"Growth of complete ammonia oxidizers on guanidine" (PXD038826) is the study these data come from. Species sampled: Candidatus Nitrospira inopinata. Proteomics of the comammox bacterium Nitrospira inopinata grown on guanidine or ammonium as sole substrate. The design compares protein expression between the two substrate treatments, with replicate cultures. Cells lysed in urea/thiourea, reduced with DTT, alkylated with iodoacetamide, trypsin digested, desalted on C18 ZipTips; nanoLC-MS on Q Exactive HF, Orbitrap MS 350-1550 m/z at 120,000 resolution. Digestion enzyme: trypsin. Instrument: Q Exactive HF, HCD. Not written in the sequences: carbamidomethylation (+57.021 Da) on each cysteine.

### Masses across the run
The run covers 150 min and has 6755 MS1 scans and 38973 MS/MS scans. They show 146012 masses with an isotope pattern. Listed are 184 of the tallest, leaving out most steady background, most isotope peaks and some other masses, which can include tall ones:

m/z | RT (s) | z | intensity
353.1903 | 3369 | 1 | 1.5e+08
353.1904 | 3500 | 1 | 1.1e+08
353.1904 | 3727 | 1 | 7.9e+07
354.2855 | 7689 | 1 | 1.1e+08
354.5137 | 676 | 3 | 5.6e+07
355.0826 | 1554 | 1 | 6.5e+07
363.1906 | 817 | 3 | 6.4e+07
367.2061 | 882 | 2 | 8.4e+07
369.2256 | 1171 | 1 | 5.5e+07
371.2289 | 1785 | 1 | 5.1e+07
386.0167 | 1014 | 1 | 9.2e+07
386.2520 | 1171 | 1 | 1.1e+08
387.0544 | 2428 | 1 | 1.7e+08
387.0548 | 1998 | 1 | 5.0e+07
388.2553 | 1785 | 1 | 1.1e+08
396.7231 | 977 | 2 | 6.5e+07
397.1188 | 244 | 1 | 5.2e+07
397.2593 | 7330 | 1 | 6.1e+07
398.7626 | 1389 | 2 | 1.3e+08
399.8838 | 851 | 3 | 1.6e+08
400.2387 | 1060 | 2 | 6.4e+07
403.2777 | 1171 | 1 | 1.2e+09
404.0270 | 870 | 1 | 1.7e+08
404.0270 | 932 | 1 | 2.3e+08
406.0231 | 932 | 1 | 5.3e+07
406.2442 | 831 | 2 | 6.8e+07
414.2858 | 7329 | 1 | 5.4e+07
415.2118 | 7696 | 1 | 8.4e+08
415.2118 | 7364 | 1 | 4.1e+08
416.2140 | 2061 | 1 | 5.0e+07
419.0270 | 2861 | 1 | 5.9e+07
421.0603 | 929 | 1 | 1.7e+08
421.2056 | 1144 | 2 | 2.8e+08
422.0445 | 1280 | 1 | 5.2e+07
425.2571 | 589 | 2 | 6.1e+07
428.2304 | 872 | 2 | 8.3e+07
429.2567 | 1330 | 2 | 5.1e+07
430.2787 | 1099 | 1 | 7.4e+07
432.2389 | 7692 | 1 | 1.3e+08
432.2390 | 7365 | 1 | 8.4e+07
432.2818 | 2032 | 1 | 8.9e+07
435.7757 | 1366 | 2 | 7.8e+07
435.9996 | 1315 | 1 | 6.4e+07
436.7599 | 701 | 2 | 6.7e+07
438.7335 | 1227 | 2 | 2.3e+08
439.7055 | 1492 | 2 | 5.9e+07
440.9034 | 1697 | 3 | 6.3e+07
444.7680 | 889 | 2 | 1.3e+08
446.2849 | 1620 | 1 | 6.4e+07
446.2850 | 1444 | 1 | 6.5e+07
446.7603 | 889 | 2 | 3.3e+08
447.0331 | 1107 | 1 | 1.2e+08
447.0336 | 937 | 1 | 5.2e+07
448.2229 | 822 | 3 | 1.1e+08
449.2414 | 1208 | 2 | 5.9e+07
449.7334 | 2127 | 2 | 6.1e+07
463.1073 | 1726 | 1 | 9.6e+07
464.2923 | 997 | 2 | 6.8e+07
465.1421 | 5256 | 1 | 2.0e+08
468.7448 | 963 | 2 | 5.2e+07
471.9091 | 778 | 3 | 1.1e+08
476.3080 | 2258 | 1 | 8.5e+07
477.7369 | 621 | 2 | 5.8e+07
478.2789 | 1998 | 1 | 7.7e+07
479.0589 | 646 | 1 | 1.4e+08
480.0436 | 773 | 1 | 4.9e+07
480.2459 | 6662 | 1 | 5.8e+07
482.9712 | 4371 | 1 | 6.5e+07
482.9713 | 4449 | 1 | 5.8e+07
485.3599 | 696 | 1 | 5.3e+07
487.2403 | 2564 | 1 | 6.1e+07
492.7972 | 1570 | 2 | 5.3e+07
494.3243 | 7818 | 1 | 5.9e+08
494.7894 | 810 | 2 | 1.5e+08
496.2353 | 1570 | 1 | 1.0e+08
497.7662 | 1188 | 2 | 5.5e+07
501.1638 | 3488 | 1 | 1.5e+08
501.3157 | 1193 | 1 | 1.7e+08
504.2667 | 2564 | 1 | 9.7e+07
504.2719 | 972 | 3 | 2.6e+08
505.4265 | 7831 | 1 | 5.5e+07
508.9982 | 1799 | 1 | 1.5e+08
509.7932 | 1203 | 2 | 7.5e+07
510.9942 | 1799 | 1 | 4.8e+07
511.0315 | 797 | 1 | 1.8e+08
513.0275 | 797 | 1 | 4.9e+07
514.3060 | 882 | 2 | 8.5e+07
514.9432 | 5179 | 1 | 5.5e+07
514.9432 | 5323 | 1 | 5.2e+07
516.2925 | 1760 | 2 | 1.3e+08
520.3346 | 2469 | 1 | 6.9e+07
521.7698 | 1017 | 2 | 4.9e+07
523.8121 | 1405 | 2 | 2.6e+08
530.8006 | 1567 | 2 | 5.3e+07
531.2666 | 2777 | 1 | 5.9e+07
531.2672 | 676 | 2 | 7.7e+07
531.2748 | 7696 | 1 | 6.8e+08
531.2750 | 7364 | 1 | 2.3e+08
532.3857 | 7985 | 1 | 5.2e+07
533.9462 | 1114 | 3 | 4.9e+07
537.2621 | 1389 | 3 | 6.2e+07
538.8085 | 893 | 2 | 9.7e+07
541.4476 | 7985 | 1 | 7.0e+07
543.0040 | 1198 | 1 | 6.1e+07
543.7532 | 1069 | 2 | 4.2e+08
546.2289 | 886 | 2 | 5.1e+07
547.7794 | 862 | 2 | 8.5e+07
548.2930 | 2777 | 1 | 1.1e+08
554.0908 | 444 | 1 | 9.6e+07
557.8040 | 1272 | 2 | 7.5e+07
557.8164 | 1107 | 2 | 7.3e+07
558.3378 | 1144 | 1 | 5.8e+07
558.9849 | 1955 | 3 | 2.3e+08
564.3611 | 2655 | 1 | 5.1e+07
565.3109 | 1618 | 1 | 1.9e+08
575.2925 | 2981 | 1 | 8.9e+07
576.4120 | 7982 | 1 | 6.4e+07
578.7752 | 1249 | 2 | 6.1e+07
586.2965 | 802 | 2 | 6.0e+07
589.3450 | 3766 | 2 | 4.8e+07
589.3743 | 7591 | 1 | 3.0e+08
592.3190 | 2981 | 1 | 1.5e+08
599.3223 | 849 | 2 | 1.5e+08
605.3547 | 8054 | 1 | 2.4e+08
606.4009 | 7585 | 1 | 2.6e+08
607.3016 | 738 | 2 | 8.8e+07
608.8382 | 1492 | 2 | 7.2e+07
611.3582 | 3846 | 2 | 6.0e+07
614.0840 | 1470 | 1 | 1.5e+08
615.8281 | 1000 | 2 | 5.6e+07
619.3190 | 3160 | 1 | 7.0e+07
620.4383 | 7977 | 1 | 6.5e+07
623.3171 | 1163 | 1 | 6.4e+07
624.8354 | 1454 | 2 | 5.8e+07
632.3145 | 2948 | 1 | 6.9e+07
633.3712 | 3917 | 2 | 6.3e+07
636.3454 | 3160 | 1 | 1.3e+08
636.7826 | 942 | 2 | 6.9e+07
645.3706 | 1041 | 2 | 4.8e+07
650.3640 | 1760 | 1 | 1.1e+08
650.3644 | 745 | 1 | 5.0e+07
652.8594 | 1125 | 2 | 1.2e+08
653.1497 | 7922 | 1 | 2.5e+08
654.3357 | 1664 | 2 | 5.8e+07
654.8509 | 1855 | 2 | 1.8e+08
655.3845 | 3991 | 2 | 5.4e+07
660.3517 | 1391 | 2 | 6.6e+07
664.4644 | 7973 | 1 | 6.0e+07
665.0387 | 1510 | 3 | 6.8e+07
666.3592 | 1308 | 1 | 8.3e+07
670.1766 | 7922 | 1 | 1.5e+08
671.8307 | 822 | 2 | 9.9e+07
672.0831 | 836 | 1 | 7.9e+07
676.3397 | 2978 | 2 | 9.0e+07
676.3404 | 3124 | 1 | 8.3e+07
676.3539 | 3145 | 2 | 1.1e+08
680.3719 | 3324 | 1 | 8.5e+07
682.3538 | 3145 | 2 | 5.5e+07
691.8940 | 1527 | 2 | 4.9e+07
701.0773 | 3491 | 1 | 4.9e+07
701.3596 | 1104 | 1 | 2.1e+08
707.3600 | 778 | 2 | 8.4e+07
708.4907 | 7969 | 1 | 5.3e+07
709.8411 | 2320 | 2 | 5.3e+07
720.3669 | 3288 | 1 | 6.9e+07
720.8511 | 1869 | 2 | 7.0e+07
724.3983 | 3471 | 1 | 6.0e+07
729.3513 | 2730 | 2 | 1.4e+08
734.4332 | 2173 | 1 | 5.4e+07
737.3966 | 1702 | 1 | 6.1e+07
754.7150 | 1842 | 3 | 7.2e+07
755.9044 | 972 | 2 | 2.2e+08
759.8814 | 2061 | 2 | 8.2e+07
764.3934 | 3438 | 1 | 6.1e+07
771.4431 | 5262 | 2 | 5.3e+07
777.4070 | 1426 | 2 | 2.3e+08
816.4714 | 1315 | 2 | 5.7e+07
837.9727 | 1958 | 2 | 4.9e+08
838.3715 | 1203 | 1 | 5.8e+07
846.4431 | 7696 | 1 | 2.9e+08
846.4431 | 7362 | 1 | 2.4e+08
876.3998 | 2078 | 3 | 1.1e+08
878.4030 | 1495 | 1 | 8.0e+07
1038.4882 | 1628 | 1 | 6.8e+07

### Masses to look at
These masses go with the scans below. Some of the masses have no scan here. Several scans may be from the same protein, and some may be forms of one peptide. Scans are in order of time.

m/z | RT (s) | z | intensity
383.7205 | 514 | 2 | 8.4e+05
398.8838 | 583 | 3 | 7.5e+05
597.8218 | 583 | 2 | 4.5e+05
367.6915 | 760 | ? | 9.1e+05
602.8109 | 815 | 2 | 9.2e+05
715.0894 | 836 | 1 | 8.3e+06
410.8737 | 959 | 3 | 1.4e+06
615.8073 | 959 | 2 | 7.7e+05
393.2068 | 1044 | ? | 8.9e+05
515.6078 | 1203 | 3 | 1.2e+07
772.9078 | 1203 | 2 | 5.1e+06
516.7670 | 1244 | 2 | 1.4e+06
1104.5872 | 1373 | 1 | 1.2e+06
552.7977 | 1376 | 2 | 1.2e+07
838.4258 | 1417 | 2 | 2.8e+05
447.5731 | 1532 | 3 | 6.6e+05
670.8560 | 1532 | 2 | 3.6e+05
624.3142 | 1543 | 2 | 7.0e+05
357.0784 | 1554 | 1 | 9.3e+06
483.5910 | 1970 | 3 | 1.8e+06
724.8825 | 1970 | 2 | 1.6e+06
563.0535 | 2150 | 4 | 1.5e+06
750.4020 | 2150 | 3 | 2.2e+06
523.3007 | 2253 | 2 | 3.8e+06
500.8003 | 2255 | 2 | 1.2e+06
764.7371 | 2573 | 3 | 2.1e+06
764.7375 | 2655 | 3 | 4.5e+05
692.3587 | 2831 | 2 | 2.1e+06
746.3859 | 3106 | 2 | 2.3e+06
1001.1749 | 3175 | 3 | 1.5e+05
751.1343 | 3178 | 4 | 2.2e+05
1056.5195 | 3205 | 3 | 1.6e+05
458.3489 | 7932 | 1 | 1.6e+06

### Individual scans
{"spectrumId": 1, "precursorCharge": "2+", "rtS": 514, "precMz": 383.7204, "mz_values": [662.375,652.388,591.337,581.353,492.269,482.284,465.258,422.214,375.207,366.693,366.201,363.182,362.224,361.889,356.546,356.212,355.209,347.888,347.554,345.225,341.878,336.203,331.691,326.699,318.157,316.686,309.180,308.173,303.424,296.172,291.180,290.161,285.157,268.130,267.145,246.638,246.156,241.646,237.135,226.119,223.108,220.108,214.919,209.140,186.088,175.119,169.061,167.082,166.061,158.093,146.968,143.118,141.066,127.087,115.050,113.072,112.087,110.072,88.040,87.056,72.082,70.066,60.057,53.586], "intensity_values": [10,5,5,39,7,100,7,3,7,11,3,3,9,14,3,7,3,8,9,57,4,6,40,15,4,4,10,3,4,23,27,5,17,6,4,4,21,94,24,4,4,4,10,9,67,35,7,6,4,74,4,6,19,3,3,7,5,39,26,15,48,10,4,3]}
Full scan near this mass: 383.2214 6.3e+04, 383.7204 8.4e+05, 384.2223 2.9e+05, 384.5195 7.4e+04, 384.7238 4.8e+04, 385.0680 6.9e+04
Marked peaks: 175.119 [y1 +R] | 246.156 [y2 +A] | 345.225 [y3 +V] | 482.284 [y4 +H] | 241.646 [y4++] | 581.353 [y5 +V] | 291.180 [y5++] | 652.388 [y6 +A] | 326.699 [y6++] | 186.088 [b2 +NA] | 285.157 [b3 +V] | 422.214 [b4 +H] | 465.258 [y4-NH3] | 169.061 [b2-NH3] | 267.145 [b3-H2O] | 268.130 [b3-NH3] | 87.056 [a1] | 158.093 [a2] | 375.207 [precursor-NH3++] | 209.140 [internal VH-CO] | 237.135 [internal VH] | 308.173 [internal AVH] | 336.203 [internal VHV] | 72.082 [imm(V)] | 110.072 [imm(H)] | 112.087 [imm(R-NH3)]
Best candidate: NAVHVAR
P(correct): 0.99
From: Pyruvate:ferredoxin oxidoreductase, beta subunit (porB, A0A0S4KQ92, Candidatus Nitrospira)

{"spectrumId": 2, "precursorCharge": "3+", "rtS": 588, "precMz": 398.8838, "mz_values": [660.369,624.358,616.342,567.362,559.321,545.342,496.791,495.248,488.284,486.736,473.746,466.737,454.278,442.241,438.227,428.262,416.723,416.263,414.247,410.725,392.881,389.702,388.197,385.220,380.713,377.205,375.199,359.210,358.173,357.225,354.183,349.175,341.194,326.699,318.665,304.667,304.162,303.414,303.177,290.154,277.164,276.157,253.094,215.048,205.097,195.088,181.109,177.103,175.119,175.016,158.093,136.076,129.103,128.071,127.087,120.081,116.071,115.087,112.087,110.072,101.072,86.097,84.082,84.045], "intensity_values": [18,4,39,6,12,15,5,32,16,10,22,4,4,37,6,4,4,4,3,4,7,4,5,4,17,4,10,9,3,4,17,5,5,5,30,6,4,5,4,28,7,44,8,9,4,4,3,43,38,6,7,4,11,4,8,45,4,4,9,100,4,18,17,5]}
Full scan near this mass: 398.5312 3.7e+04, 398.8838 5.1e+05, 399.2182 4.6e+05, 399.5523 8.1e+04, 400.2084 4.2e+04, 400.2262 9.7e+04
Marked peaks: 175.119 [y1 +R] | 304.162 [y2 +E] | 375.199 [y3 +A] | 488.284 [y4 +L] | 559.321 [y5 +A] | 616.342 [y6 +G] | 377.205 [y7++ +H] | 385.220 [b3 +REV] | 442.241 [b4 +G] | 290.154 [b5++ +H] | 318.665 [b6++ +G] | 354.183 [b7++ +A] | 410.725 [b8++ +L] | 158.093 [y1-NH3] | 358.173 [y3-NH3] | 357.225 [a3] | 414.247 [a4] | 392.881 [precursor-H2O+++] | 195.088 [internal GH] | 84.045 [imm(E-H2O)] | 86.097 [imm(L/I)] | 110.072 [imm(H)] | 112.087 [imm(R-NH3)]
Best candidate: REVGHGALAER
P(correct): 0.99
From: Polyribonucleotide nucleotidyltransferase (pnp, A0A0S4KMU0, Candidatus Nitrospira)

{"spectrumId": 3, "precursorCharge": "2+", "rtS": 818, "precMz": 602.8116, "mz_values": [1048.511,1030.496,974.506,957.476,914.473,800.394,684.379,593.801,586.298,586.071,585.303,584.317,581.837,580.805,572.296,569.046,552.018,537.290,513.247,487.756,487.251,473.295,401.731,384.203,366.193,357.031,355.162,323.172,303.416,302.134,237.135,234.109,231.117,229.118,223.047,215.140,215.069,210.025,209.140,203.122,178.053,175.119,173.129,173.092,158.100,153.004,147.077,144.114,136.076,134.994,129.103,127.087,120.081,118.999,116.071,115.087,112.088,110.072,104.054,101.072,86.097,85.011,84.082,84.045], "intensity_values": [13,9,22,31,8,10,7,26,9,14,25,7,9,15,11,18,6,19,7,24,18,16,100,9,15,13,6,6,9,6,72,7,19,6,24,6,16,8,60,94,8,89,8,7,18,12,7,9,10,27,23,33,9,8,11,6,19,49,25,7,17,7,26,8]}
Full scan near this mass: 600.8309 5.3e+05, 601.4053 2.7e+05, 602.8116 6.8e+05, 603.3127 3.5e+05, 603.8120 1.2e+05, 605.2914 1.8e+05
Marked peaks: 175.119 [y1 +R] | 473.295 [y4 +AAR] | 401.731 [y7++ +TVE] | 974.506 [y9 +GD] | 487.756 [y9++] | 537.290 [y10++ +V] | 231.117 [b2 +MV] | 1030.496 [b10] | 684.379 [y6-NH3] | 957.476 [y9-NH3] | 203.122 [a2] | 593.801 [precursor-H2O++] | 229.118 [internal VE] | 84.045 [imm(E-H2O)] | 104.054 [imm(M)] | 112.088 [imm(R-NH3)]
Best candidate: MVGDTVEAARR
P(correct): 0.75
From: 2-C-methyl-D-erythritol 4-phosphate cytidylyltransferase (ispD, A0A0S4KW53, Candidatus Nitrospira), if the peptide is right

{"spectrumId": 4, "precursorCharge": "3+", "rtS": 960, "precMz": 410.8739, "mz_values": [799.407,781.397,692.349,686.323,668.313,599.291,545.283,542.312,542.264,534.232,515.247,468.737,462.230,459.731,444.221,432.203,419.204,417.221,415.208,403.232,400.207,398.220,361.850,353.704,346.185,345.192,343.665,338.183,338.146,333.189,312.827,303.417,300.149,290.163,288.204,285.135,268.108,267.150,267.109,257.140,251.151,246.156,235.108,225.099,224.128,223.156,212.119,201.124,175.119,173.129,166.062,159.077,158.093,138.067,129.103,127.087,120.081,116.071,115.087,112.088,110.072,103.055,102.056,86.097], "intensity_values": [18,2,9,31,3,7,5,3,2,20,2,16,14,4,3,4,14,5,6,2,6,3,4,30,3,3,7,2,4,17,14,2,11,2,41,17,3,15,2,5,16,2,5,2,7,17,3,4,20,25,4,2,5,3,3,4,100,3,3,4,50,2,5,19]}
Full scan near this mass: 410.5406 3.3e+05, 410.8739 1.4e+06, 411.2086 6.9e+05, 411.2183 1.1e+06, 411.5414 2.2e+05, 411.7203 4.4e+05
Marked peaks: 175.119 [y1 +R] | 246.156 [y2 +A] | 333.189 [y3 +S] | 462.230 [y4 +E] | 599.291 [y5 +H] | 300.149 [y5++] | 686.323 [y6 +S] | 343.665 [y6++] | 799.407 [y7 +L] | 400.207 [y7++] | 468.737 [y8++ +H] | 312.827 [y8+++] | 361.850 [y9+++ +F] | 432.203 [b3 +FFH] | 545.283 [b4 +L] | 158.093 [y1-NH3] | 444.221 [y4-H2O] | 668.313 [y6-H2O] | 781.397 [y7-H2O] | 459.731 [y8-H2O++] | 267.150 [a2] | 159.077 [internal SA] | 173.129 [internal LS-CO] | 201.124 [internal LS] | 223.156 [internal HL-CO] | 225.099 [internal SH] | 251.151 [internal HL] | 257.140 [internal FH-CO] | 267.109 [internal HE] | 285.135 [internal FH] | 338.183 [internal HLS] | 398.220 [internal FHL] | 86.097 [imm(L/I)] | 102.056 [imm(E)] | 110.072 [imm(H)] | 112.088 [imm(R-NH3)] | 120.081 [imm(F)]
Best candidate: FFHLSHESAR
P(correct): 0.99
From: Phage holin family protein (NITINOP_0342, A0A0S4KSG0, Candidatus Nitrospira)

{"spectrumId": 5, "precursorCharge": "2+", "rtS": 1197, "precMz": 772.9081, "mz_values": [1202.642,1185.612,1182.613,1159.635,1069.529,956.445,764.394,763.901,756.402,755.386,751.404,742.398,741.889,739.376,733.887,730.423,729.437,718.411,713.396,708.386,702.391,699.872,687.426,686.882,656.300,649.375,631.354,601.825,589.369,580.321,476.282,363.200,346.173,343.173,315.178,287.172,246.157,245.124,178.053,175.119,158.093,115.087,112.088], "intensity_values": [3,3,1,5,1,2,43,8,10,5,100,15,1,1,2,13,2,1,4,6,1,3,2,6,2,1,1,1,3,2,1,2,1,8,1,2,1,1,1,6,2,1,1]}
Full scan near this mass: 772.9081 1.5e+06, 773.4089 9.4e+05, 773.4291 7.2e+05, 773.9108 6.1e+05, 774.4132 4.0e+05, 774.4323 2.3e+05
Marked peaks: 175.119 [y1 +R] | 363.200 [y3 +TS] | 476.282 [y4 +L] | 589.369 [y5 +I] | 718.411 [y6 +E] | 1202.642 [y10] | 601.825 [y10++] | 708.386 [y12++ +GR] | 343.173 [b3 +EGR] | 656.300 [b6 +PSE] | 956.445 [b8 +K(carb)E] | 1069.529 [b9 +I] | 1182.613 [b10 +L] | 158.093 [y1-NH3] | 245.124 [y2-NH3] | 346.173 [y3-NH3] | 1185.612 [y10-NH3] | 699.872 [y12-NH3++] | 315.178 [a3] | 763.901 [precursor-H2O++] | 764.394 [precursor-NH3++] | 112.088 [imm(R-NH3)]
Best candidate: EGRPSEK(carb)EILTSR
P(correct): 0.90
From: Polyribonucleotide nucleotidyltransferase (pnp, A0A0S4KMU0, Candidatus Nitrospira)

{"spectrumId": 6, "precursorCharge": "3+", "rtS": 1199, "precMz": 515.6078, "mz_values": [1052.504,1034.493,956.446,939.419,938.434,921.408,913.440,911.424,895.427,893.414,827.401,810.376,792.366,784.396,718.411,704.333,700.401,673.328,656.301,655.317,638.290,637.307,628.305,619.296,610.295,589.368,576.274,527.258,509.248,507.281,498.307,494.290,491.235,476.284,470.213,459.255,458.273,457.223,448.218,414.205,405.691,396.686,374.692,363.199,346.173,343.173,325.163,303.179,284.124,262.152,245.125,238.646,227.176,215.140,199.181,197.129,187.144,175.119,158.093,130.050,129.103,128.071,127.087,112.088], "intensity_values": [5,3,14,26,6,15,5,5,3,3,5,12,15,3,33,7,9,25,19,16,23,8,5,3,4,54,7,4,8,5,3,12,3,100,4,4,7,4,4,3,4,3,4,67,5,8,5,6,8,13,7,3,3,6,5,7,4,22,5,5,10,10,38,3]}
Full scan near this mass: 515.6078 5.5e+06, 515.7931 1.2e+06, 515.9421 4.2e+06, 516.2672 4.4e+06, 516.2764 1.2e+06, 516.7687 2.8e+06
Same neutral mass as scan 5, in a different charge state and at about the same time. Shared peaks include scan 5's b3, b6, b8, y1, y3, y4, y5 and y6.
Marked peaks: 175.119 [y1 +R] | 262.152 [y2 +S] | 363.199 [y3 +T] | 476.284 [y4 +L] | 238.646 [y4++] | 589.368 [y5 +I] | 718.411 [y6 +E] | 343.173 [b3 +EGR] | 527.258 [b5 +PS] | 656.301 [b6 +E] | 827.401 [b7 +K(carb)] | 414.205 [b7++] | 956.446 [b8 +E] | 158.093 [y1-NH3] | 245.125 [y2-NH3] | 346.173 [y3-NH3] | 458.273 [y4-H2O] | 459.255 [y4-NH3] | 700.401 [y6-H2O] | 325.163 [b3-H2O] | 509.248 [b5-H2O] | 638.290 [b6-H2O] | 810.376 [b7-NH3] | 405.691 [b7-NH3++] | 938.434 [b8-H2O] | 939.419 [b8-NH3] | 470.213 [b8-NH3++] | 1052.504 [b9-NH3] | 628.305 [a6] | 187.144 [internal LT-CO] | 197.129 [internal LT-H2O] | 199.181 [internal IL-CO] | 215.140 [internal LT] | 227.176 [internal IL] | 112.088 [imm(R-NH3)]
Best candidate: EGRPSEK(carb)EILTSR
P(correct): 0.90
From: Polyribonucleotide nucleotidyltransferase (pnp, A0A0S4KMU0, Candidatus Nitrospira)

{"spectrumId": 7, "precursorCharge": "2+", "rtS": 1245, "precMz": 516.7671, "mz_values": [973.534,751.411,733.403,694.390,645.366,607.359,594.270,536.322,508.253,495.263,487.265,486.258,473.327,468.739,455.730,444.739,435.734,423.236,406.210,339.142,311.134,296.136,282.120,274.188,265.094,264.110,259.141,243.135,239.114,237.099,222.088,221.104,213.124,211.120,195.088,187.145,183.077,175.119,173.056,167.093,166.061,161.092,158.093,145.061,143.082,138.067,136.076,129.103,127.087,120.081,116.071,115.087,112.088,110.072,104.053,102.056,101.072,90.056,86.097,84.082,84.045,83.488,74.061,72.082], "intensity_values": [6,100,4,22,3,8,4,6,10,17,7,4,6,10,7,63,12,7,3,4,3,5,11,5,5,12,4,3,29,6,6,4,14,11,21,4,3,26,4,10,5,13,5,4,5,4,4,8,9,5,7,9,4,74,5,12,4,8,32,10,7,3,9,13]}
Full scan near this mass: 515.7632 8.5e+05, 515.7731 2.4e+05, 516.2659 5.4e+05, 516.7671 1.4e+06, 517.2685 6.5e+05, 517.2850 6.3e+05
Marked peaks: 175.119 [y1 +R] | 423.236 [y3 +FT] | 536.322 [y4 +L] | 607.359 [y5 +A] | 694.390 [y6 +S] | 751.411 [y7 +G] | 444.739 [y8++ +H] | 145.061 [b1 +(carb)-T] | 282.120 [b2 +H] | 339.142 [b3 +G] | 158.093 [y1-NH3] | 259.141 [y2-NH3] | 406.210 [y3-NH3] | 733.403 [y7-H2O] | 435.734 [y8-H2O++] | 264.110 [b2-H2O] | 508.253 [precursor-NH3++] | 167.093 [internal HG-CO] | 195.088 [internal HG] | 74.061 [imm(T)] | 86.097 [imm(L/I)] | 110.072 [imm(H)] | 112.088 [imm(R-NH3)] | 120.081 [imm(F)]
Best candidate: (carb)-THGSALFTR
P(correct): 0.90
From: Polyribonucleotide nucleotidyltransferase (pnp, A0A0S4KMU0, Candidatus Nitrospira)

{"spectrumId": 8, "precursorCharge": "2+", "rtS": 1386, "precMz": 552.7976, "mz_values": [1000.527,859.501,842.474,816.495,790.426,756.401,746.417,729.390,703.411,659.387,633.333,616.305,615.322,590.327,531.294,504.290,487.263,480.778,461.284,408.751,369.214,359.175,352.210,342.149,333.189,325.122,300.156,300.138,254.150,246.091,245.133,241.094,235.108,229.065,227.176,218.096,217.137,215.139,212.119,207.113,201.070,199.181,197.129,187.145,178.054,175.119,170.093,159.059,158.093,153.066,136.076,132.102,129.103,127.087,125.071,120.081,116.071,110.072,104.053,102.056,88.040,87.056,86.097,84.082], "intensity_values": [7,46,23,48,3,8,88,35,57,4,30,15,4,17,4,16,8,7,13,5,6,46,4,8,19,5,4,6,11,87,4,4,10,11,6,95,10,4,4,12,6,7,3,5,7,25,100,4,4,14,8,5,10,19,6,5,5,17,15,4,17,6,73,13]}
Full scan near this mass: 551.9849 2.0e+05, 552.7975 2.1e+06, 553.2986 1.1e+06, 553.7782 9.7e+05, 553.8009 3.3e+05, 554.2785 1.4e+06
Marked peaks: 175.119 [y1 +R] | 333.189 [y3 +GT] | 504.290 [y4 +K(carb)] | 633.333 [y5 +E] | 746.417 [y6 +L] | 859.501 [y7 +I] | 246.091 [b2 +NM] | 359.175 [b3 +I] | 158.093 [y1-NH3] | 487.263 [y4-NH3] | 615.322 [y5-H2O] | 616.305 [y5-NH3] | 729.390 [y6-NH3] | 842.474 [y7-NH3] | 229.065 [b2-NH3] | 342.149 [b3-NH3] | 87.056 [a1] | 218.096 [a2] | 199.181 [internal IL-CO] | 217.137 [internal MI-CO] | 227.176 [internal IL] | 245.133 [internal MI] | 86.097 [imm(L/I)] | 102.056 [imm(E)] | 104.053 [imm(M)]
Best candidate: NMILEK(carb)GTR
P(correct): 0.90
From: Polyribonucleotide nucleotidyltransferase (pnp, A0A0S4KMU0, Candidatus Nitrospira)

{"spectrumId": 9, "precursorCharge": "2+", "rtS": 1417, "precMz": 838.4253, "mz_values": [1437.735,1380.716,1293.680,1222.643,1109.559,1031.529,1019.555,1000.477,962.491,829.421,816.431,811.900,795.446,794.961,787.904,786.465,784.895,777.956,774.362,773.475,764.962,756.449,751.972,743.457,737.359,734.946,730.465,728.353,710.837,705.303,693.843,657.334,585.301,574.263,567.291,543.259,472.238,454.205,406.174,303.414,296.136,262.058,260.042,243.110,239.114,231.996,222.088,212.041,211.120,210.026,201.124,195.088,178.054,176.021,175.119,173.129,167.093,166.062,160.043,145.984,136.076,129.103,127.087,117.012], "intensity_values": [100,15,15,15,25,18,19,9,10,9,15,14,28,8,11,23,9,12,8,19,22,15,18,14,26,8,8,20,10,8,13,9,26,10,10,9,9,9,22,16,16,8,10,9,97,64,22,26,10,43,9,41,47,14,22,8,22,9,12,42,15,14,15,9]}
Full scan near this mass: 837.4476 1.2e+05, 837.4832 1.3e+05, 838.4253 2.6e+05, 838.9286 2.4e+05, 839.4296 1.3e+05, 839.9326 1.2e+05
Marked peaks: 962.491 [y9] | 1109.559 [y10 +F] | 1222.643 [y11 +L] | 1293.680 [y12 +A] | 1380.716 [y13 +S] | 1437.735 [y14 +G] | 787.904 [y15++ +H] | 239.114 [b2 +TH] | 296.136 [b3 +G] | 454.205 [b5 +SA] | 567.291 [b6 +L] | 693.843 [b13++] | 737.359 [b14++ +S] | 728.353 [b14-H2O++] | 784.895 [b15-H2O++] | 211.120 [a2] | 829.421 [precursor-H2O++]
Best candidate: THGSALFTRGETQSLA
P(correct): 0.99
From: Polyribonucleotide nucleotidyltransferase (pnp, A0A0S4KMU0, Candidatus Nitrospira)

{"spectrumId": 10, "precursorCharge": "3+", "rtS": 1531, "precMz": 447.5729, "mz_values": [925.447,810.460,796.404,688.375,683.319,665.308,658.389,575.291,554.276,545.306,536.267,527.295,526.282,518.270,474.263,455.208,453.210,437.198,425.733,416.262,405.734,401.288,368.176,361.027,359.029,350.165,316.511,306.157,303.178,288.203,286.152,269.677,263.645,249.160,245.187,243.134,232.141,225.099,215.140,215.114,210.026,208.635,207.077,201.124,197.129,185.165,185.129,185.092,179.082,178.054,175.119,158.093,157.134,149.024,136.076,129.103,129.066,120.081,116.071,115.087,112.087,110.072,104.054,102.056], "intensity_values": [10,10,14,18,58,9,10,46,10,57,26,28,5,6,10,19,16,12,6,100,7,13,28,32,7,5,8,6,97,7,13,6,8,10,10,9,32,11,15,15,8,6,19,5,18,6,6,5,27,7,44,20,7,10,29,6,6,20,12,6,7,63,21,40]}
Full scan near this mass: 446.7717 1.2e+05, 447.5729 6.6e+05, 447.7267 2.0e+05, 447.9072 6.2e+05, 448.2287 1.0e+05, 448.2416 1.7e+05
Marked peaks: 175.119 [y1 +R] | 232.141 [y2 +G] | 303.178 [y3 +A] | 416.262 [y4 +I] | 208.635 [y4++] | 545.306 [y5 +E] | 658.389 [y6 +I] | 368.176 [b3 +MVH] | 455.208 [b4 +S] | 554.276 [b5 +V] | 683.319 [b6 +E] | 796.404 [b7 +I] | 925.447 [b8 +E] | 158.093 [y1-NH3] | 215.114 [y2-NH3] | 286.152 [y3-NH3] | 527.295 [y5-H2O] | 350.165 [b3-H2O] | 437.198 [b4-H2O] | 536.267 [b5-H2O] | 665.308 [b6-H2O] | 526.282 [a5] | 129.066 [internal AG] | 157.134 [internal IA-CO] | 185.129 [internal IA] | 215.140 [internal EI-CO] | 225.099 [internal HS] | 243.134 [internal EI] | 453.210 [internal HSVE] | 102.056 [imm(E)] | 104.054 [imm(M)] | 110.072 [imm(H)] | 112.087 [imm(R-NH3)]
Best candidate: MVHSVEIEIAGR
P(correct): 0.99
From: Polyribonucleotide nucleotidyltransferase (pnp, A0A0S4KMU0, Candidatus Nitrospira)

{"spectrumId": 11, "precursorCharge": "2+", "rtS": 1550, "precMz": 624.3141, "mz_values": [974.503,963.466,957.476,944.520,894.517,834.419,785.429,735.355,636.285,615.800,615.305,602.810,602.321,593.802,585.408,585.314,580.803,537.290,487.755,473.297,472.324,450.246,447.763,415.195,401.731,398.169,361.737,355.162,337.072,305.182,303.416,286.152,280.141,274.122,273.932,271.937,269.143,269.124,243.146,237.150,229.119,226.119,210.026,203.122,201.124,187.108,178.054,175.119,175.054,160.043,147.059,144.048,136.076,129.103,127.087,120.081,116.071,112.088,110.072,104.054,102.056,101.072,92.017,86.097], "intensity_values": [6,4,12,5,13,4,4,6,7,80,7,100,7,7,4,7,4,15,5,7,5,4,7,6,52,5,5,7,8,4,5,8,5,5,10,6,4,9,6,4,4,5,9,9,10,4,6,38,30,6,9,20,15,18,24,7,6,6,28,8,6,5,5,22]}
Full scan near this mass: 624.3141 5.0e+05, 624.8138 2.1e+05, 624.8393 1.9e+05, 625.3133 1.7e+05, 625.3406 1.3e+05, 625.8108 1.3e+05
Marked peaks: 175.119 [y1 +R] | 473.297 [y4 +AAR] | 401.731 [y7++ +TVE] | 974.503 [y9 +GD] | 487.755 [y9++] | 537.290 [y10++ +V] | 175.054 [b1 +(carb)-M] | 274.122 [b2 +V] | 585.314 [y5-NH3] | 785.429 [y7-NH3] | 957.476 [y9-NH3] | 147.059 [a1] | 615.305 [precursor-H2O++] | 615.800 [precursor-NH3++] | 102.056 [imm(E)] | 104.054 [imm(M)] | 112.088 [imm(R-NH3)]
Best candidate: (carb)-MVGDTVEAARR
P(correct): 0.85
From: 2-C-methyl-D-erythritol 4-phosphate cytidylyltransferase (ispD, A0A0S4KW53, Candidatus Nitrospira)

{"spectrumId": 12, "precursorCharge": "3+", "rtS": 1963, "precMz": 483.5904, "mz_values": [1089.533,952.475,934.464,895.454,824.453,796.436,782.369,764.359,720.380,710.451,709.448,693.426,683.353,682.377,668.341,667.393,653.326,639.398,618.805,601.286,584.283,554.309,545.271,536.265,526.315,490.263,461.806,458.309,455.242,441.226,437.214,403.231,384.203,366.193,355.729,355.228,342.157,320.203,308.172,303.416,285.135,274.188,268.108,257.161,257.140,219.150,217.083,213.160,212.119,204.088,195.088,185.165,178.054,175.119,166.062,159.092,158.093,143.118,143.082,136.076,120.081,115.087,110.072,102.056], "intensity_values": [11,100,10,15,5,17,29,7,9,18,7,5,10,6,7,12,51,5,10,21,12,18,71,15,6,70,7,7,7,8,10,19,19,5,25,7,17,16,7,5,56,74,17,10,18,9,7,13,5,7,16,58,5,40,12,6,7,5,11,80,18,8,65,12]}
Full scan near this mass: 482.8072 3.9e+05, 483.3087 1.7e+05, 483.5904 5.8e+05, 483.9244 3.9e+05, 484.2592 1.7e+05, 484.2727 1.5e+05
Marked peaks: 175.119 [y1 +R] | 274.188 [y2 +V] | 403.231 [y3 +E] | 490.263 [y4 +S] | 653.326 [y5 +Y] | 782.369 [y6 +E] | 895.454 [y7 +L] | 952.475 [y8 +G] | 1089.533 [y9 +H] | 545.271 [y9++] | 618.805 [y10++ +F] | 668.341 [y11++ +V] | 213.160 [b2 +IV] | 554.309 [b5 +FHG] | 667.393 [b6 +L] | 796.436 [b7 +E] | 158.093 [y1-NH3] | 257.161 [y2-NH3] | 764.359 [y6-H2O] | 934.464 [y8-H2O] | 536.265 [y9-H2O++] | 185.165 [a2] | 526.315 [a5] | 639.398 [a6] | 195.088 [internal HG] | 217.083 [internal SE] | 257.140 [internal FH-CO] | 285.135 [internal FH] | 308.172 [internal HGL] | 342.157 [internal FHG] | 384.203 [internal VFH] | 437.214 [internal HGLE] | 441.226 [internal VFHG] | 455.242 [internal FHGL] | 102.056 [imm(E)] | 110.072 [imm(H)] | 120.081 [imm(F)] | 136.076 [imm(Y)]
Best candidate: IVFHGLEYSEVR
P(correct): 0.99
From: Polyribonucleotide nucleotidyltransferase (pnp, A0A0S4KMU0, Candidatus Nitrospira)

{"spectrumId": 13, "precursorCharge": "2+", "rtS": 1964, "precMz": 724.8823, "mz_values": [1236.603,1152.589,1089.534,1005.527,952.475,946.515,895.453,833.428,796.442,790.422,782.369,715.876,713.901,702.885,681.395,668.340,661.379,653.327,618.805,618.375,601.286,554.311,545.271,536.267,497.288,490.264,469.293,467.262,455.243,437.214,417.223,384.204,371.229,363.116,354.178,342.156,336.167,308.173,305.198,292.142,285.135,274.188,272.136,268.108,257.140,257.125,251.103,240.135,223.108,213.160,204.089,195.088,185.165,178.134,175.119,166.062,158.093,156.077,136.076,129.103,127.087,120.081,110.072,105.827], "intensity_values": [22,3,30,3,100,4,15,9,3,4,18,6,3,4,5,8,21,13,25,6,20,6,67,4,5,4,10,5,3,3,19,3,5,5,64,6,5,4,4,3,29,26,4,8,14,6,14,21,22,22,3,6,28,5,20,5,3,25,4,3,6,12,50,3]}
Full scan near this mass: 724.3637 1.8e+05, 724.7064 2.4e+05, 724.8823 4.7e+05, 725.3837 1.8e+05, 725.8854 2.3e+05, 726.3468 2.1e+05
The same neutral mass as scan 12, in a different charge state and at about the same time. Shared peaks include that scan's y5, y6, y7, y8, y9, y9++, y10++ and y11++.
Marked peaks: 175.119 [y1 +R] | 274.188 [y2 +V] | 490.264 [y4 +SE] | 653.327 [y5 +Y] | 782.369 [y6 +E] | 895.453 [y7 +L] | 952.475 [y8 +G] | 1089.534 [y9 +H] | 545.271 [y9++] | 1236.603 [y10 +F] | 618.805 [y10++] | 668.340 [y11++ +V] | 213.160 [b2 +IV] | 497.288 [b4 +FH] | 554.311 [b5 +G] | 796.442 [b7 +LE] | 158.093 [y1-NH3] | 536.267 [y9-H2O++] | 185.165 [a2] | 469.293 [a4] | 715.876 [precursor-H2O++] | 195.088 [internal HG] | 223.108 [internal YS-CO] | 251.103 [internal YS] | 257.140 [internal FH-CO] | 285.135 [internal FH] | 308.173 [internal HGL] | 342.156 [internal FHG] | 384.204 [internal VFH] | 437.214 [internal HGLE] | 455.243 [internal FHGL] | 110.072 [imm(H)] | 120.081 [imm(F)] | 136.076 [imm(Y)]
Best candidate: IVFHGLEYSEVR
P(correct): 0.99
From: Polyribonucleotide nucleotidyltransferase (pnp, A0A0S4KMU0, Candidatus Nitrospira)

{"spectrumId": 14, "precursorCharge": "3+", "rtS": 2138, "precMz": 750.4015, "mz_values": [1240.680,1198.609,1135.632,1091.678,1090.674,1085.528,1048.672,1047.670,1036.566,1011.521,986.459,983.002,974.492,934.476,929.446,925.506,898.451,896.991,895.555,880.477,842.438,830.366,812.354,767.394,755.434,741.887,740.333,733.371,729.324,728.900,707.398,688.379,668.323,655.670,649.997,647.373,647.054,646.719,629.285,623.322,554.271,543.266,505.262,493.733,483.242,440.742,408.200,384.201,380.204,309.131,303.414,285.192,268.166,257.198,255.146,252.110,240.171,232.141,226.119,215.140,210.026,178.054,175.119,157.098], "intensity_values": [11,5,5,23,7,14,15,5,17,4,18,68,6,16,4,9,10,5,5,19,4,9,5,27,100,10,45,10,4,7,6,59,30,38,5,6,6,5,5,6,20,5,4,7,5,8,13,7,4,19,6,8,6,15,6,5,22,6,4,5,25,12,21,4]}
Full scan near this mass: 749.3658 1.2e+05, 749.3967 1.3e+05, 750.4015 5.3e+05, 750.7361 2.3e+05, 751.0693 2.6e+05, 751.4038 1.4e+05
Marked peaks: 175.119 [y1 +R] | 1240.680 [y11] | 755.434 [y13++ +IR] | 896.991 [y16++ +PAD] | 925.506 [y17++ +G] | 688.379 [y19+++ +GR] | 554.271 [b6] | 740.333 [b8 +AD] | 505.262 [b10++ +IR] | 255.146 [y2-NH3] | 226.119 [internal GPA]
Best candidate: ADGRGPADIRPITCEVGVLPR
P(correct): 0.90
From: Polyribonucleotide nucleotidyltransferase (pnp, A0A0S4KMU0, Candidatus Nitrospira)

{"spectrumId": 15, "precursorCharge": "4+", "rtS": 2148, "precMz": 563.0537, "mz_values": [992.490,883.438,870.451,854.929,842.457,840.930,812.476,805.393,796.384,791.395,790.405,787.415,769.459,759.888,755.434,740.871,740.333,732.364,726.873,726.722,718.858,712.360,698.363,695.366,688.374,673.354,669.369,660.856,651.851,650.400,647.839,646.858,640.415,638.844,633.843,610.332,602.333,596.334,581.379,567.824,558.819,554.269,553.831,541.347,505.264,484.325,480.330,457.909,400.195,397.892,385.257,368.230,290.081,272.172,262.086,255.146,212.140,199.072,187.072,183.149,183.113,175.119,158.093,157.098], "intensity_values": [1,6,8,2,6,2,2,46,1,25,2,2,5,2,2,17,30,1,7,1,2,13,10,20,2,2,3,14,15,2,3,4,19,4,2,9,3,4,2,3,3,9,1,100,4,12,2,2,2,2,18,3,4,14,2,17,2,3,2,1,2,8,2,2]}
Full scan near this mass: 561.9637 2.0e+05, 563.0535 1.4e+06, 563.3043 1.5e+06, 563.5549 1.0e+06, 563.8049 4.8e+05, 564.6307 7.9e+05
The same neutral mass as scan 14, at another charge and at about the same time. Recurring here: that scan's b6, b8, b10++, y1, y13++ and y19+++.
Marked peaks: 175.119 [y1 +R] | 272.172 [y2 +P] | 385.257 [y3 +L] | 484.325 [y4 +V] | 541.347 [y5 +G] | 640.415 [y6 +V] | 769.459 [y7 +E] | 755.434 [y13++] | 669.369 [y18+++] | 688.374 [y19+++ +G] | 726.722 [y20+++ +D] | 187.072 [b2 +AD] | 400.195 [b4 +GR] | 554.269 [b6 +GP] | 740.333 [b8 +AD] | 505.264 [b10++ +IR] | 610.332 [b12++ +PI] | 660.856 [b13++ +T] | 740.871 [b14++ +C] | 805.393 [b15++ +E] | 854.929 [b16++ +V] | 883.438 [b17++ +G] | 158.093 [y1-NH3] | 255.146 [y2-NH3] | 368.230 [y3-NH3] | 992.490 [b10-NH3] | 651.851 [b13-H2O++] | 732.364 [b14-NH3++] | 796.384 [b15-H2O++] | 157.098 [internal VG] | 262.086 [internal TC] | 290.081 [internal CE] | 480.330 [internal IRPI]
Best candidate: ADGRGPADIRPITCEVGVLPR
P(correct): 0.99
From: Polyribonucleotide nucleotidyltransferase (pnp, A0A0S4KMU0, Candidatus Nitrospira)

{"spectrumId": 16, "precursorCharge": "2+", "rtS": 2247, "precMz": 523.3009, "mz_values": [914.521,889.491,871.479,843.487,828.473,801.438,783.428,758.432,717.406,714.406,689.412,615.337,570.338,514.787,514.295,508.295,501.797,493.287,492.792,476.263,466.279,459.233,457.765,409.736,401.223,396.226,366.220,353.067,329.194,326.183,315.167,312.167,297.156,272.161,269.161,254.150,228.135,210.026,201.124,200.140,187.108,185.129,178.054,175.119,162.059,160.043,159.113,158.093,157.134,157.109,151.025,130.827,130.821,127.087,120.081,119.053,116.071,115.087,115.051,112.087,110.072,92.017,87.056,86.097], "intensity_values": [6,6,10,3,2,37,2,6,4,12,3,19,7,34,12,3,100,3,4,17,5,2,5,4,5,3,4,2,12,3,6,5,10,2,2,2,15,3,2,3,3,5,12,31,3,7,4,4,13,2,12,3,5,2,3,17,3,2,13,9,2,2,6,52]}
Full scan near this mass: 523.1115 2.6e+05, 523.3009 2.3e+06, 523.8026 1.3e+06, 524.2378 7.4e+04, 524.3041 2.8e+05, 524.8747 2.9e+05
Marked peaks: 175.119 [y1 +R] | 329.194 [y3 +PG] | 476.263 [y4 +F] | 366.220 [y6++ +VR] | 409.736 [y7++ +S] | 466.279 [y8++ +L] | 115.051 [b1 +(carb)-A] | 228.135 [b2 +L] | 315.167 [b3 +S] | 570.338 [b5 +VR] | 717.406 [b6 +F] | 871.479 [b8 +PG] | 157.109 [y1-H2O] | 158.093 [y1-NH3] | 312.167 [y3-NH3] | 459.233 [y4-NH3] | 615.337 [y5-NH3] | 714.406 [y6-NH3] | 801.438 [y7-NH3] | 401.223 [y7-NH3++] | 914.521 [y8-NH3] | 457.765 [y8-NH3++] | 297.156 [b3-H2O] | 396.226 [b4-H2O] | 87.056 [a1] | 200.140 [a2] | 689.412 [a6] | 843.487 [a8] | 514.295 [precursor-H2O++] | 514.787 [precursor-NH3++] | 159.113 [internal SV-CO] | 187.108 [internal SV] | 201.124 [internal LS] | 86.097 [imm(L/I)] | 112.087 [imm(R-NH3)] | 120.081 [imm(F)]
Best candidate: (carb)-ALSVRFPGR
P(correct): 0.90
From: Pyruvate:ferredoxin oxidoreductase, beta subunit (porB, A0A0S4KQ92, Candidatus Nitrospira)

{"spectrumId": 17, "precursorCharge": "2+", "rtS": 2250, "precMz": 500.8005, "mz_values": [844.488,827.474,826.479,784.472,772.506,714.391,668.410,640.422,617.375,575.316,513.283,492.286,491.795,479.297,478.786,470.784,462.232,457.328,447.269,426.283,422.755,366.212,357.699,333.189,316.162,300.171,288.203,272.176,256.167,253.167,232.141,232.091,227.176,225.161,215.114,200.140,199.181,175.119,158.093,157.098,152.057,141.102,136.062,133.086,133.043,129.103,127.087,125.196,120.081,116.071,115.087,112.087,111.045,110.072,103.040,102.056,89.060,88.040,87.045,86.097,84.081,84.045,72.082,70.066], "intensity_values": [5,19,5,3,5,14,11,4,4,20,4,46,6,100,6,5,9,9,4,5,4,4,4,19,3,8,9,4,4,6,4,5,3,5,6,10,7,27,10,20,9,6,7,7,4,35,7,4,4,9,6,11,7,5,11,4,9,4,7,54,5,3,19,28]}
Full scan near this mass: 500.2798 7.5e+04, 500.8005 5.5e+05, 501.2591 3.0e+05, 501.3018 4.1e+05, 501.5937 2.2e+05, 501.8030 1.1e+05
Marked peaks: 175.119 [y1 +R] | 232.141 [y2 +G] | 333.189 [y3 +T] | 462.232 [y4 +E] | 575.316 [y5 +L] | 366.212 [y6++ +R] | 422.755 [y7++ +L] | 157.098 [b1 +(carb)-I] | 426.283 [b3 +LR] | 668.410 [b5 +LE] | 826.479 [b7 +TG] | 158.093 [y1-NH3] | 215.114 [y2-NH3] | 316.162 [y3-NH3] | 714.391 [y6-NH3] | 357.699 [y6-NH3++] | 827.474 [y7-NH3] | 129.103 [a1] | 491.795 [precursor-H2O++] | 492.286 [precursor-NH3++] | 84.045 [imm(E-H2O)] | 86.097 [imm(L/I)] | 102.056 [imm(E)] | 112.087 [imm(R-NH3)]
Best candidate: (carb)-ILRLETGR
P(correct): 0.85
From: Polyribonucleotide nucleotidyltransferase (pnp, A0A0S4KMU0, Candidatus Nitrospira)

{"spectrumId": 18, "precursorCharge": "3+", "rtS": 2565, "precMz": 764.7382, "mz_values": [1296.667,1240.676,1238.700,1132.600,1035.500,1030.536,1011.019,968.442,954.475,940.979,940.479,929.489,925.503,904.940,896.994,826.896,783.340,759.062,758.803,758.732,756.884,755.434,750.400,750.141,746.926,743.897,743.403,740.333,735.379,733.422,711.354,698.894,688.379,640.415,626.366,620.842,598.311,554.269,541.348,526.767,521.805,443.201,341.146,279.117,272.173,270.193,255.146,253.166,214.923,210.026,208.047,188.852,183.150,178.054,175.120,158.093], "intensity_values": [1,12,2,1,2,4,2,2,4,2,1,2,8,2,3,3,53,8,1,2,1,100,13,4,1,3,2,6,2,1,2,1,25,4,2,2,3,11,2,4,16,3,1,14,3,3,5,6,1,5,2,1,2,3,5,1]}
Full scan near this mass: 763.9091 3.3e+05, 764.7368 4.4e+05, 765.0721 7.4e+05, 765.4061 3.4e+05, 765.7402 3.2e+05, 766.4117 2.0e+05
Relative to scan 15, the neutral mass is about 43.01 Da heavier. Shared peaks include that scan's y1, y2, y5, y6, y13++ and y19+++. Moved by the same mass, divided by the ion's charge: that scan's b4 to 443.201, b8 to 783.340, b10++ to 526.767, b15++ to 826.896, b17++ to 904.940.
Marked peaks: 175.120 [y1 +R] | 272.173 [y2 +P] | 541.348 [y5 +GVL] | 640.415 [y6 +V] | 929.489 [y8 +CE] | 1030.536 [y9 +T] | 1240.676 [y11 +PI] | 620.842 [y11++] | 698.894 [y12++ +R] | 755.434 [y13++ +I] | 896.994 [y16++ +PAD] | 925.503 [y17++ +G] | 688.379 [y19+++ +GR] | 443.201 [b4] | 783.340 [b8] | 526.767 [b10++ +IR] | 826.896 [b15++] | 904.940 [b17++ +VG] | 954.475 [b18++ +V] | 1011.019 [b19++ +L] | 158.093 [y1-NH3] | 255.146 [y2-NH3] | 746.926 [y13-NH3++] | 1035.500 [b10-NH3] | 758.732 [precursor-H2O+++] | 759.062 [precursor-NH3+++] | 270.193 [internal IR] | 341.146 [internal GPAD]
Best candidate: (carb)-ADGRGPADIRPITCEVGVLPR
P(correct): 0.75
From: Polyribonucleotide nucleotidyltransferase (pnp, A0A0S4KMU0, Candidatus Nitrospira), if the peptide is right

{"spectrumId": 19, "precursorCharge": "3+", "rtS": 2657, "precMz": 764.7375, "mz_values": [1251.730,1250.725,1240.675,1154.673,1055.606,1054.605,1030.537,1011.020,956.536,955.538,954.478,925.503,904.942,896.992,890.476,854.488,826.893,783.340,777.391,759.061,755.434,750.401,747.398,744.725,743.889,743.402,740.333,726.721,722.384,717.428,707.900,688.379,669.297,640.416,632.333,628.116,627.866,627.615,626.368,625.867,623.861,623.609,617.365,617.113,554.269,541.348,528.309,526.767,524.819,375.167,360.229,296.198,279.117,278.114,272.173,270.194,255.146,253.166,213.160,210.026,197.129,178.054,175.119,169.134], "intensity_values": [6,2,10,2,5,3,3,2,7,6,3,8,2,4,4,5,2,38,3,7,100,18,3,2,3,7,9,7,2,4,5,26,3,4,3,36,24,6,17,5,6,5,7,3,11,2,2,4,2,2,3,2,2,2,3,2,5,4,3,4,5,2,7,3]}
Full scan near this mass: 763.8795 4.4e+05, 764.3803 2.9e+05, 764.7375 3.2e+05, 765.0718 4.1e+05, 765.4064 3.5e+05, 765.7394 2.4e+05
Compared with scan 15, the neutral mass is about 43.00 Da heavier. Shared peaks include scan 15's y1, y2, y5, y6, y13++, y19+++ and y20+++. Moved by the same mass, divided by the ion's charge: that scan's b8 to 783.340, b10++ to 526.767, b15++ to 826.893, b17++ to 904.942.
Marked peaks: 175.119 [y1 +R] | 272.173 [y2 +P] | 541.348 [y5 +GVL] | 640.416 [y6 +V] | 1030.537 [y9 +TCE] | 1240.675 [y11 +PI] | 755.434 [y13++ +IR] | 896.992 [y16++ +PAD] | 925.503 [y17++ +G] | 688.379 [y19+++ +GR] | 726.721 [y20+++ +D] | 783.340 [b8] | 526.767 [b10++ +IR] | 826.893 [b15++] | 904.942 [b17++ +VG] | 954.478 [b18++ +V] | 1011.020 [b19++ +L] | 255.146 [y2-NH3] | 759.061 [precursor-NH3+++] | 213.160 [internal VL] | 270.194 [internal IR]
Best candidate: (carb)-ADGRGPADIRPITCEVGVLPR
P(correct): 0.75
From: Polyribonucleotide nucleotidyltransferase (pnp, A0A0S4KMU0, Candidatus Nitrospira), if the peptide is right

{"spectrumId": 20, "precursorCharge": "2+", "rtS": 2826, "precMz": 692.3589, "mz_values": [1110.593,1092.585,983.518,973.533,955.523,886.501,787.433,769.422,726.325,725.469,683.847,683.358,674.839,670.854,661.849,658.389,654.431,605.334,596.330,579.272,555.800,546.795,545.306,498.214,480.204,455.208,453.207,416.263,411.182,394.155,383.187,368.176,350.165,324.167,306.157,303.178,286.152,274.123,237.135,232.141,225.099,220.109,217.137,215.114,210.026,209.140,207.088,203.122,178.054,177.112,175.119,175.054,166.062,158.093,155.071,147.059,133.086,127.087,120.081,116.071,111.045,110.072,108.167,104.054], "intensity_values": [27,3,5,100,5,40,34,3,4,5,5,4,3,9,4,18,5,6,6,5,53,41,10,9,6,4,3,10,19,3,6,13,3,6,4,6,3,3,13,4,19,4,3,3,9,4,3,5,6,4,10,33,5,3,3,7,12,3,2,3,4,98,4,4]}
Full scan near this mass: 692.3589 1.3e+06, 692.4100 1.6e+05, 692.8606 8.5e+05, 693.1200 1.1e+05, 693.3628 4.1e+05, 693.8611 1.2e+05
Relative to scan 10, this peptide measures about 43.01 Da heavier. Recurring here: scan 10's y1, y2, y3, y4, y5 and y6. Shifted by that mass: scan 10's b3 to 411.182, b4 to 498.214, b6 to 726.325.
Marked peaks: 175.119 [y1 +R] | 232.141 [y2 +G] | 303.178 [y3 +A] | 416.263 [y4 +I] | 545.306 [y5 +E] | 658.389 [y6 +I] | 787.433 [y7 +E] | 886.501 [y8 +V] | 973.533 [y9 +S] | 1110.593 [y10 +H] | 555.800 [y10++] | 605.334 [y11++ +V] | 175.054 [b1 +(carb)-M] | 274.123 [b2 +V] | 411.182 [b3 +H] | 498.214 [b4 +S] | 726.325 [b6 +VE] | 158.093 [y1-NH3] | 215.114 [y2-NH3] | 286.152 [y3-NH3] | 769.422 [y7-H2O] | 955.523 [y9-H2O] | 1092.585 [y10-H2O] | 546.795 [y10-H2O++] | 596.330 [y11-H2O++] | 480.204 [b4-H2O] | 579.272 [b5-H2O] | 147.059 [a1] | 383.187 [a3] | 683.358 [precursor-H2O++] | 683.847 [precursor-NH3++] | 207.088 [internal HS-H2O] | 209.140 [internal VH-CO] | 225.099 [internal HS] | 237.135 [internal VH] | 306.157 [internal VHS-H2O] | 324.167 [internal VHS] | 453.207 [internal HSVE] | 104.054 [imm(M)] | 110.072 [imm(H)]
Best candidate: (carb)-MVHSVEIEIAGR
P(correct): 0.90
From: Polyribonucleotide nucleotidyltransferase (pnp, A0A0S4KMU0, Candidatus Nitrospira)

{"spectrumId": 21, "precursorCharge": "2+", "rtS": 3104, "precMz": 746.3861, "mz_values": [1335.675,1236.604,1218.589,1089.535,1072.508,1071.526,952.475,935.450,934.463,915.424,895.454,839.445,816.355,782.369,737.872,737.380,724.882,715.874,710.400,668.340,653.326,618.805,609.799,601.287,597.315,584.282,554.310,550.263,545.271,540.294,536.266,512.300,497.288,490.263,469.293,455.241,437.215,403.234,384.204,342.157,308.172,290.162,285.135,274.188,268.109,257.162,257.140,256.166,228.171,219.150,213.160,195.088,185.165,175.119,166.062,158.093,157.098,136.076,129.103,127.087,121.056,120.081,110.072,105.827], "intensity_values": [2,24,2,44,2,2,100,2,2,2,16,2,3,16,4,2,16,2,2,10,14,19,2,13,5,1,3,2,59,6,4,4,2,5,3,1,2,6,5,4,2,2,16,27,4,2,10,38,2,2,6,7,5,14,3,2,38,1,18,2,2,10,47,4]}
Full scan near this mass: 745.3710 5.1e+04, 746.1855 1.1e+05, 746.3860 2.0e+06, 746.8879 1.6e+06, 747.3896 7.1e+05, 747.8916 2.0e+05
Compared with scan 13, the neutral mass is about 43.01 Da heavier. Shared peaks include that scan's y4, y5, y6, y7, y8, y10, y10++ and y11++. Shifted by that mass: scan 13's b2 to 256.166, b4 to 540.294, b5 to 597.315, b7 to 839.445.
Marked peaks: 175.119 [y1 +R] | 274.188 [y2 +V] | 490.263 [y4 +SE] | 653.326 [y5 +Y] | 782.369 [y6 +E] | 895.454 [y7 +L] | 952.475 [y8 +G] | 1236.604 [y10 +FH] | 618.805 [y10++] | 1335.675 [y11 +V] | 668.340 [y11++] | 157.098 [b1 +(carb)-I] | 256.166 [b2 +V] | 403.234 [b3 +F] | 540.294 [b4 +H] | 597.315 [b5 +G] | 710.400 [b6 +L] | 839.445 [b7 +E] | 1089.535 [b9 +YS] | 545.271 [b9++] | 1218.589 [b10 +E] | 609.799 [b10++] | 158.093 [y1-NH3] | 257.162 [y2-NH3] | 934.463 [y8-H2O] | 935.450 [y8-NH3] | 1072.508 [y9-NH3] | 1071.526 [b9-H2O] | 536.266 [b9-H2O++] | 129.103 [a1] | 228.171 [a2] | 512.300 [a4] | 737.380 [precursor-H2O++] | 737.872 [precursor-NH3++] | 195.088 [internal HG] | 257.140 [internal FH-CO] | 285.135 [internal FH] | 308.172 [internal HGL] | 342.157 [internal FHG] | 384.204 [internal VFH] | 437.215 [internal HGLE] | 455.241 [internal FHGL] | 110.072 [imm(H)] | 120.081 [imm(F)] | 136.076 [imm(Y)]
Best candidate: (carb)-IVFHGLEYSEVR
P(correct): 0.90
From: Polyribonucleotide nucleotidyltransferase (pnp, A0A0S4KMU0, Candidatus Nitrospira)

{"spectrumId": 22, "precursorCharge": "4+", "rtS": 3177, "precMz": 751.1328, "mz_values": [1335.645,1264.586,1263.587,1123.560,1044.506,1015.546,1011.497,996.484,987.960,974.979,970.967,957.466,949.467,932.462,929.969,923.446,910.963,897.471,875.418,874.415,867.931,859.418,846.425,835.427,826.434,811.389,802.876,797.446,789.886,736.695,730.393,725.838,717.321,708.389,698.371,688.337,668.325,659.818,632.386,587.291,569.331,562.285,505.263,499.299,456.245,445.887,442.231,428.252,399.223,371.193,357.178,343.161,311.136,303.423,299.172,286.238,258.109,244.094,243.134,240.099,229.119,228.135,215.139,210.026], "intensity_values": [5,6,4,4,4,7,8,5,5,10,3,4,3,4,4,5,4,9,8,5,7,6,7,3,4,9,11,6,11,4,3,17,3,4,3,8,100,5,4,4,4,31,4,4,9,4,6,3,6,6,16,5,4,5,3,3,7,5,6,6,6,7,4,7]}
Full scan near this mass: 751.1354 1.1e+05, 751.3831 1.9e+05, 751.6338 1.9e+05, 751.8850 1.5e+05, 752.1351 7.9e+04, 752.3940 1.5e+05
Marked peaks: 797.446 [y6] | 399.223 [y6++] | 505.263 [y8++ +PD] | 1123.560 [y9 +N] | 562.285 [y9++] | 1335.645 [y11 +PD] | 668.325 [y11++] | 445.887 [y11+++] | 725.838 [y12++ +D] | 811.389 [y13++ +K(carb)] | 867.931 [y14++ +L] | 996.484 [y16++ +EQ] | 229.119 [b2 +LD] | 357.178 [b3 +Q] | 456.245 [b4 +V] | 569.331 [b5 +L] | 698.371 [b6 +E] | 826.434 [b7 +Q] | 897.471 [b8 +A] | 659.818 [y11-NH3++] | 717.321 [y12-NH3++] | 802.876 [y13-NH3++] | 859.418 [y14-NH3++] | 923.446 [y15-NH3++] | 1044.506 [y17-NH3++] | 428.252 [a4] | 215.139 [internal LE-CO] | 228.135 [internal QV] | 240.099 [internal EQ-H2O] | 243.134 [internal LE] | 244.094 [internal DQ] | 258.109 [internal EQ] | 343.161 [internal DQV] | 371.193 [internal LEQ] | 442.231 [internal LEQA]
Best candidate: LDQVLEQAIEQLK(carb)DPDNPDSERHIR
P(correct): 0.85
From: Polyribonucleotide nucleotidyltransferase (pnp, A0A0S4KMU0, Candidatus Nitrospira)

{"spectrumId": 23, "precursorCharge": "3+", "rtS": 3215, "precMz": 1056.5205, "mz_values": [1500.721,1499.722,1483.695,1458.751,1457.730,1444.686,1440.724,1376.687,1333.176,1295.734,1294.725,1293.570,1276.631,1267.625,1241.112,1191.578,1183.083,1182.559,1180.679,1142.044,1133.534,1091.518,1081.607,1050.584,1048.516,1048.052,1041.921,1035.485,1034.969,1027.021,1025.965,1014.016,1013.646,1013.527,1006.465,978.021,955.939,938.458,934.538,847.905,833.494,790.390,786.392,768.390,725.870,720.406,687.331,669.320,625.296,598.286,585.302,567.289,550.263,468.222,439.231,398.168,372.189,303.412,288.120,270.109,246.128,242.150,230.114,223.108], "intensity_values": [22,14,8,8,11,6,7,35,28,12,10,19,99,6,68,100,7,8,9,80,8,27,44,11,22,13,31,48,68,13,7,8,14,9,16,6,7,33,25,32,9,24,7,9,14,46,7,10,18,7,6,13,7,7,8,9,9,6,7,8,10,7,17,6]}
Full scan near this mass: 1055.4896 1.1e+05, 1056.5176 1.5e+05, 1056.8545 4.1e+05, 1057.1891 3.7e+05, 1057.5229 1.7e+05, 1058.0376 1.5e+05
Marked peaks: 439.231 [y3 +YTR] | 625.296 [y5 +GE] | 938.458 [y8 +ALE] | 725.870 [y12++] | 790.390 [y13++ +E] | 847.905 [y14++ +D] | 955.939 [y16++ +TD] | 1006.465 [y17++ +T] | 1034.969 [y18++ +G] | 1091.518 [y19++ +L] | 1142.044 [y20++ +T] | 1191.578 [y21++ +V] | 1241.112 [y22++ +V] | 1276.631 [y23++ +A] | 1333.176 [y24++ +L] | 1376.687 [y25++ +S] | 1440.724 [y26++ +Q] | 288.120 [b3 +GET] | 687.331 [b7] | 550.263 [y4-H2O] | 1035.485 [y9-H2O] | 1025.965 [y18-H2O++] | 1133.534 [y20-NH3++] | 1267.625 [y23-H2O++] | 270.109 [b3-H2O] | 398.168 [b4-H2O] | 598.286 [b6-H2O] | 669.320 [b7-H2O] | 768.390 [b8-H2O] | 230.114 [internal TQ]
Best candidate: GETQSLAVVTLGTTDDEQRIDALEGEYTR
P(correct): 0.99
From: Polyribonucleotide nucleotidyltransferase (pnp, A0A0S4KMU0, Candidatus Nitrospira)

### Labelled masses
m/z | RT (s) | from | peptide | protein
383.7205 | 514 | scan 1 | NAVHVAR | porB
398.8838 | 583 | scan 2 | REVGHGALAER | pnp
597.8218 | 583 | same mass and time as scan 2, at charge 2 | REVGHGALAER | pnp
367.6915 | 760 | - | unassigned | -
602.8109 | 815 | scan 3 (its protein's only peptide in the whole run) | MVGDTVEAARR (uncertain) | ispD, if the peptide is right (rests on one peptide)
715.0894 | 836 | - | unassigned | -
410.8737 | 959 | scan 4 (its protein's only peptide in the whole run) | FFHLSHESAR | Phage holin family protein (A0A0S4KSG0) (rests on one peptide)
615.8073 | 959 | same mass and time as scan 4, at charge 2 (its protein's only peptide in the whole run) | FFHLSHESAR | Phage holin family protein (A0A0S4KSG0) (rests on one peptide)
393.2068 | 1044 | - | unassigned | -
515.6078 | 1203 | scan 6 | EGRPSEK(carb)EILTSR | pnp
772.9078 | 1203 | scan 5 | EGRPSEK(carb)EILTSR | pnp
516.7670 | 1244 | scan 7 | (carb)-THGSALFTR | pnp
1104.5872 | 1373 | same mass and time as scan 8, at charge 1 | NMILEK(carb)GTR | pnp
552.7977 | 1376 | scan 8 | NMILEK(carb)GTR | pnp
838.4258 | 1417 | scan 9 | THGSALFTRGETQSLA | pnp
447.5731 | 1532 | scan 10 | MVHSVEIEIAGR | pnp
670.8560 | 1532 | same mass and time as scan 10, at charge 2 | MVHSVEIEIAGR | pnp
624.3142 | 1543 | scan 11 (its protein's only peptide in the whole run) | (carb)-MVGDTVEAARR | ispD (rests on one peptide)
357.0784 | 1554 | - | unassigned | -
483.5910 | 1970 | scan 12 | IVFHGLEYSEVR | pnp
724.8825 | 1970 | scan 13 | IVFHGLEYSEVR | pnp
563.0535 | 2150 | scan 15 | ADGRGPADIRPITCEVGVLPR | pnp
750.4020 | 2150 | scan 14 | ADGRGPADIRPITCEVGVLPR | pnp
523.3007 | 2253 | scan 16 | (carb)-ALSVRFPGR | porB
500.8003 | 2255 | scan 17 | (carb)-ILRLETGR | pnp
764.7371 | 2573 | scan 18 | (carb)-ADGRGPADIRPITCEVGVLPR (uncertain) | pnp, if the peptide is right
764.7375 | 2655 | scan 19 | (carb)-ADGRGPADIRPITCEVGVLPR (uncertain) | pnp, if the peptide is right
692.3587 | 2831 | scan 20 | (carb)-MVHSVEIEIAGR | pnp
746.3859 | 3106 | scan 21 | (carb)-IVFHGLEYSEVR | pnp
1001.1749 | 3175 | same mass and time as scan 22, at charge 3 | LDQVLEQAIEQLK(carb)DPDNPDSERHIR | pnp
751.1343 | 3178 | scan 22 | LDQVLEQAIEQLK(carb)DPDNPDSERHIR | pnp
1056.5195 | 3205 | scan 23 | GETQSLAVVTLGTTDDEQRIDALEGEYTR | pnp
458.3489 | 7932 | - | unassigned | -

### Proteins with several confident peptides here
- Scans 1 and 16: 2 peptides of Pyruvate:ferredoxin oxidoreductase, beta subunit (porB, A0A0S4KQ92, Candidatus Nitrospira). These scans cover residues 112-120 and 221-227 of its 302 residues.
- Scans 2, 5, 6, 7, 8, 9, 10, 12, 13, 14, 15, 17, 20, 21, 22 and 23: 11 peptides of Polyribonucleotide nucleotidyltransferase (pnp, A0A0S4KMU0, Candidatus Nitrospira). These scans cover residues 1-20, 79-91, 268-372 and 397-407 of its 703 residues. Scans 18 and 19 may belong here too.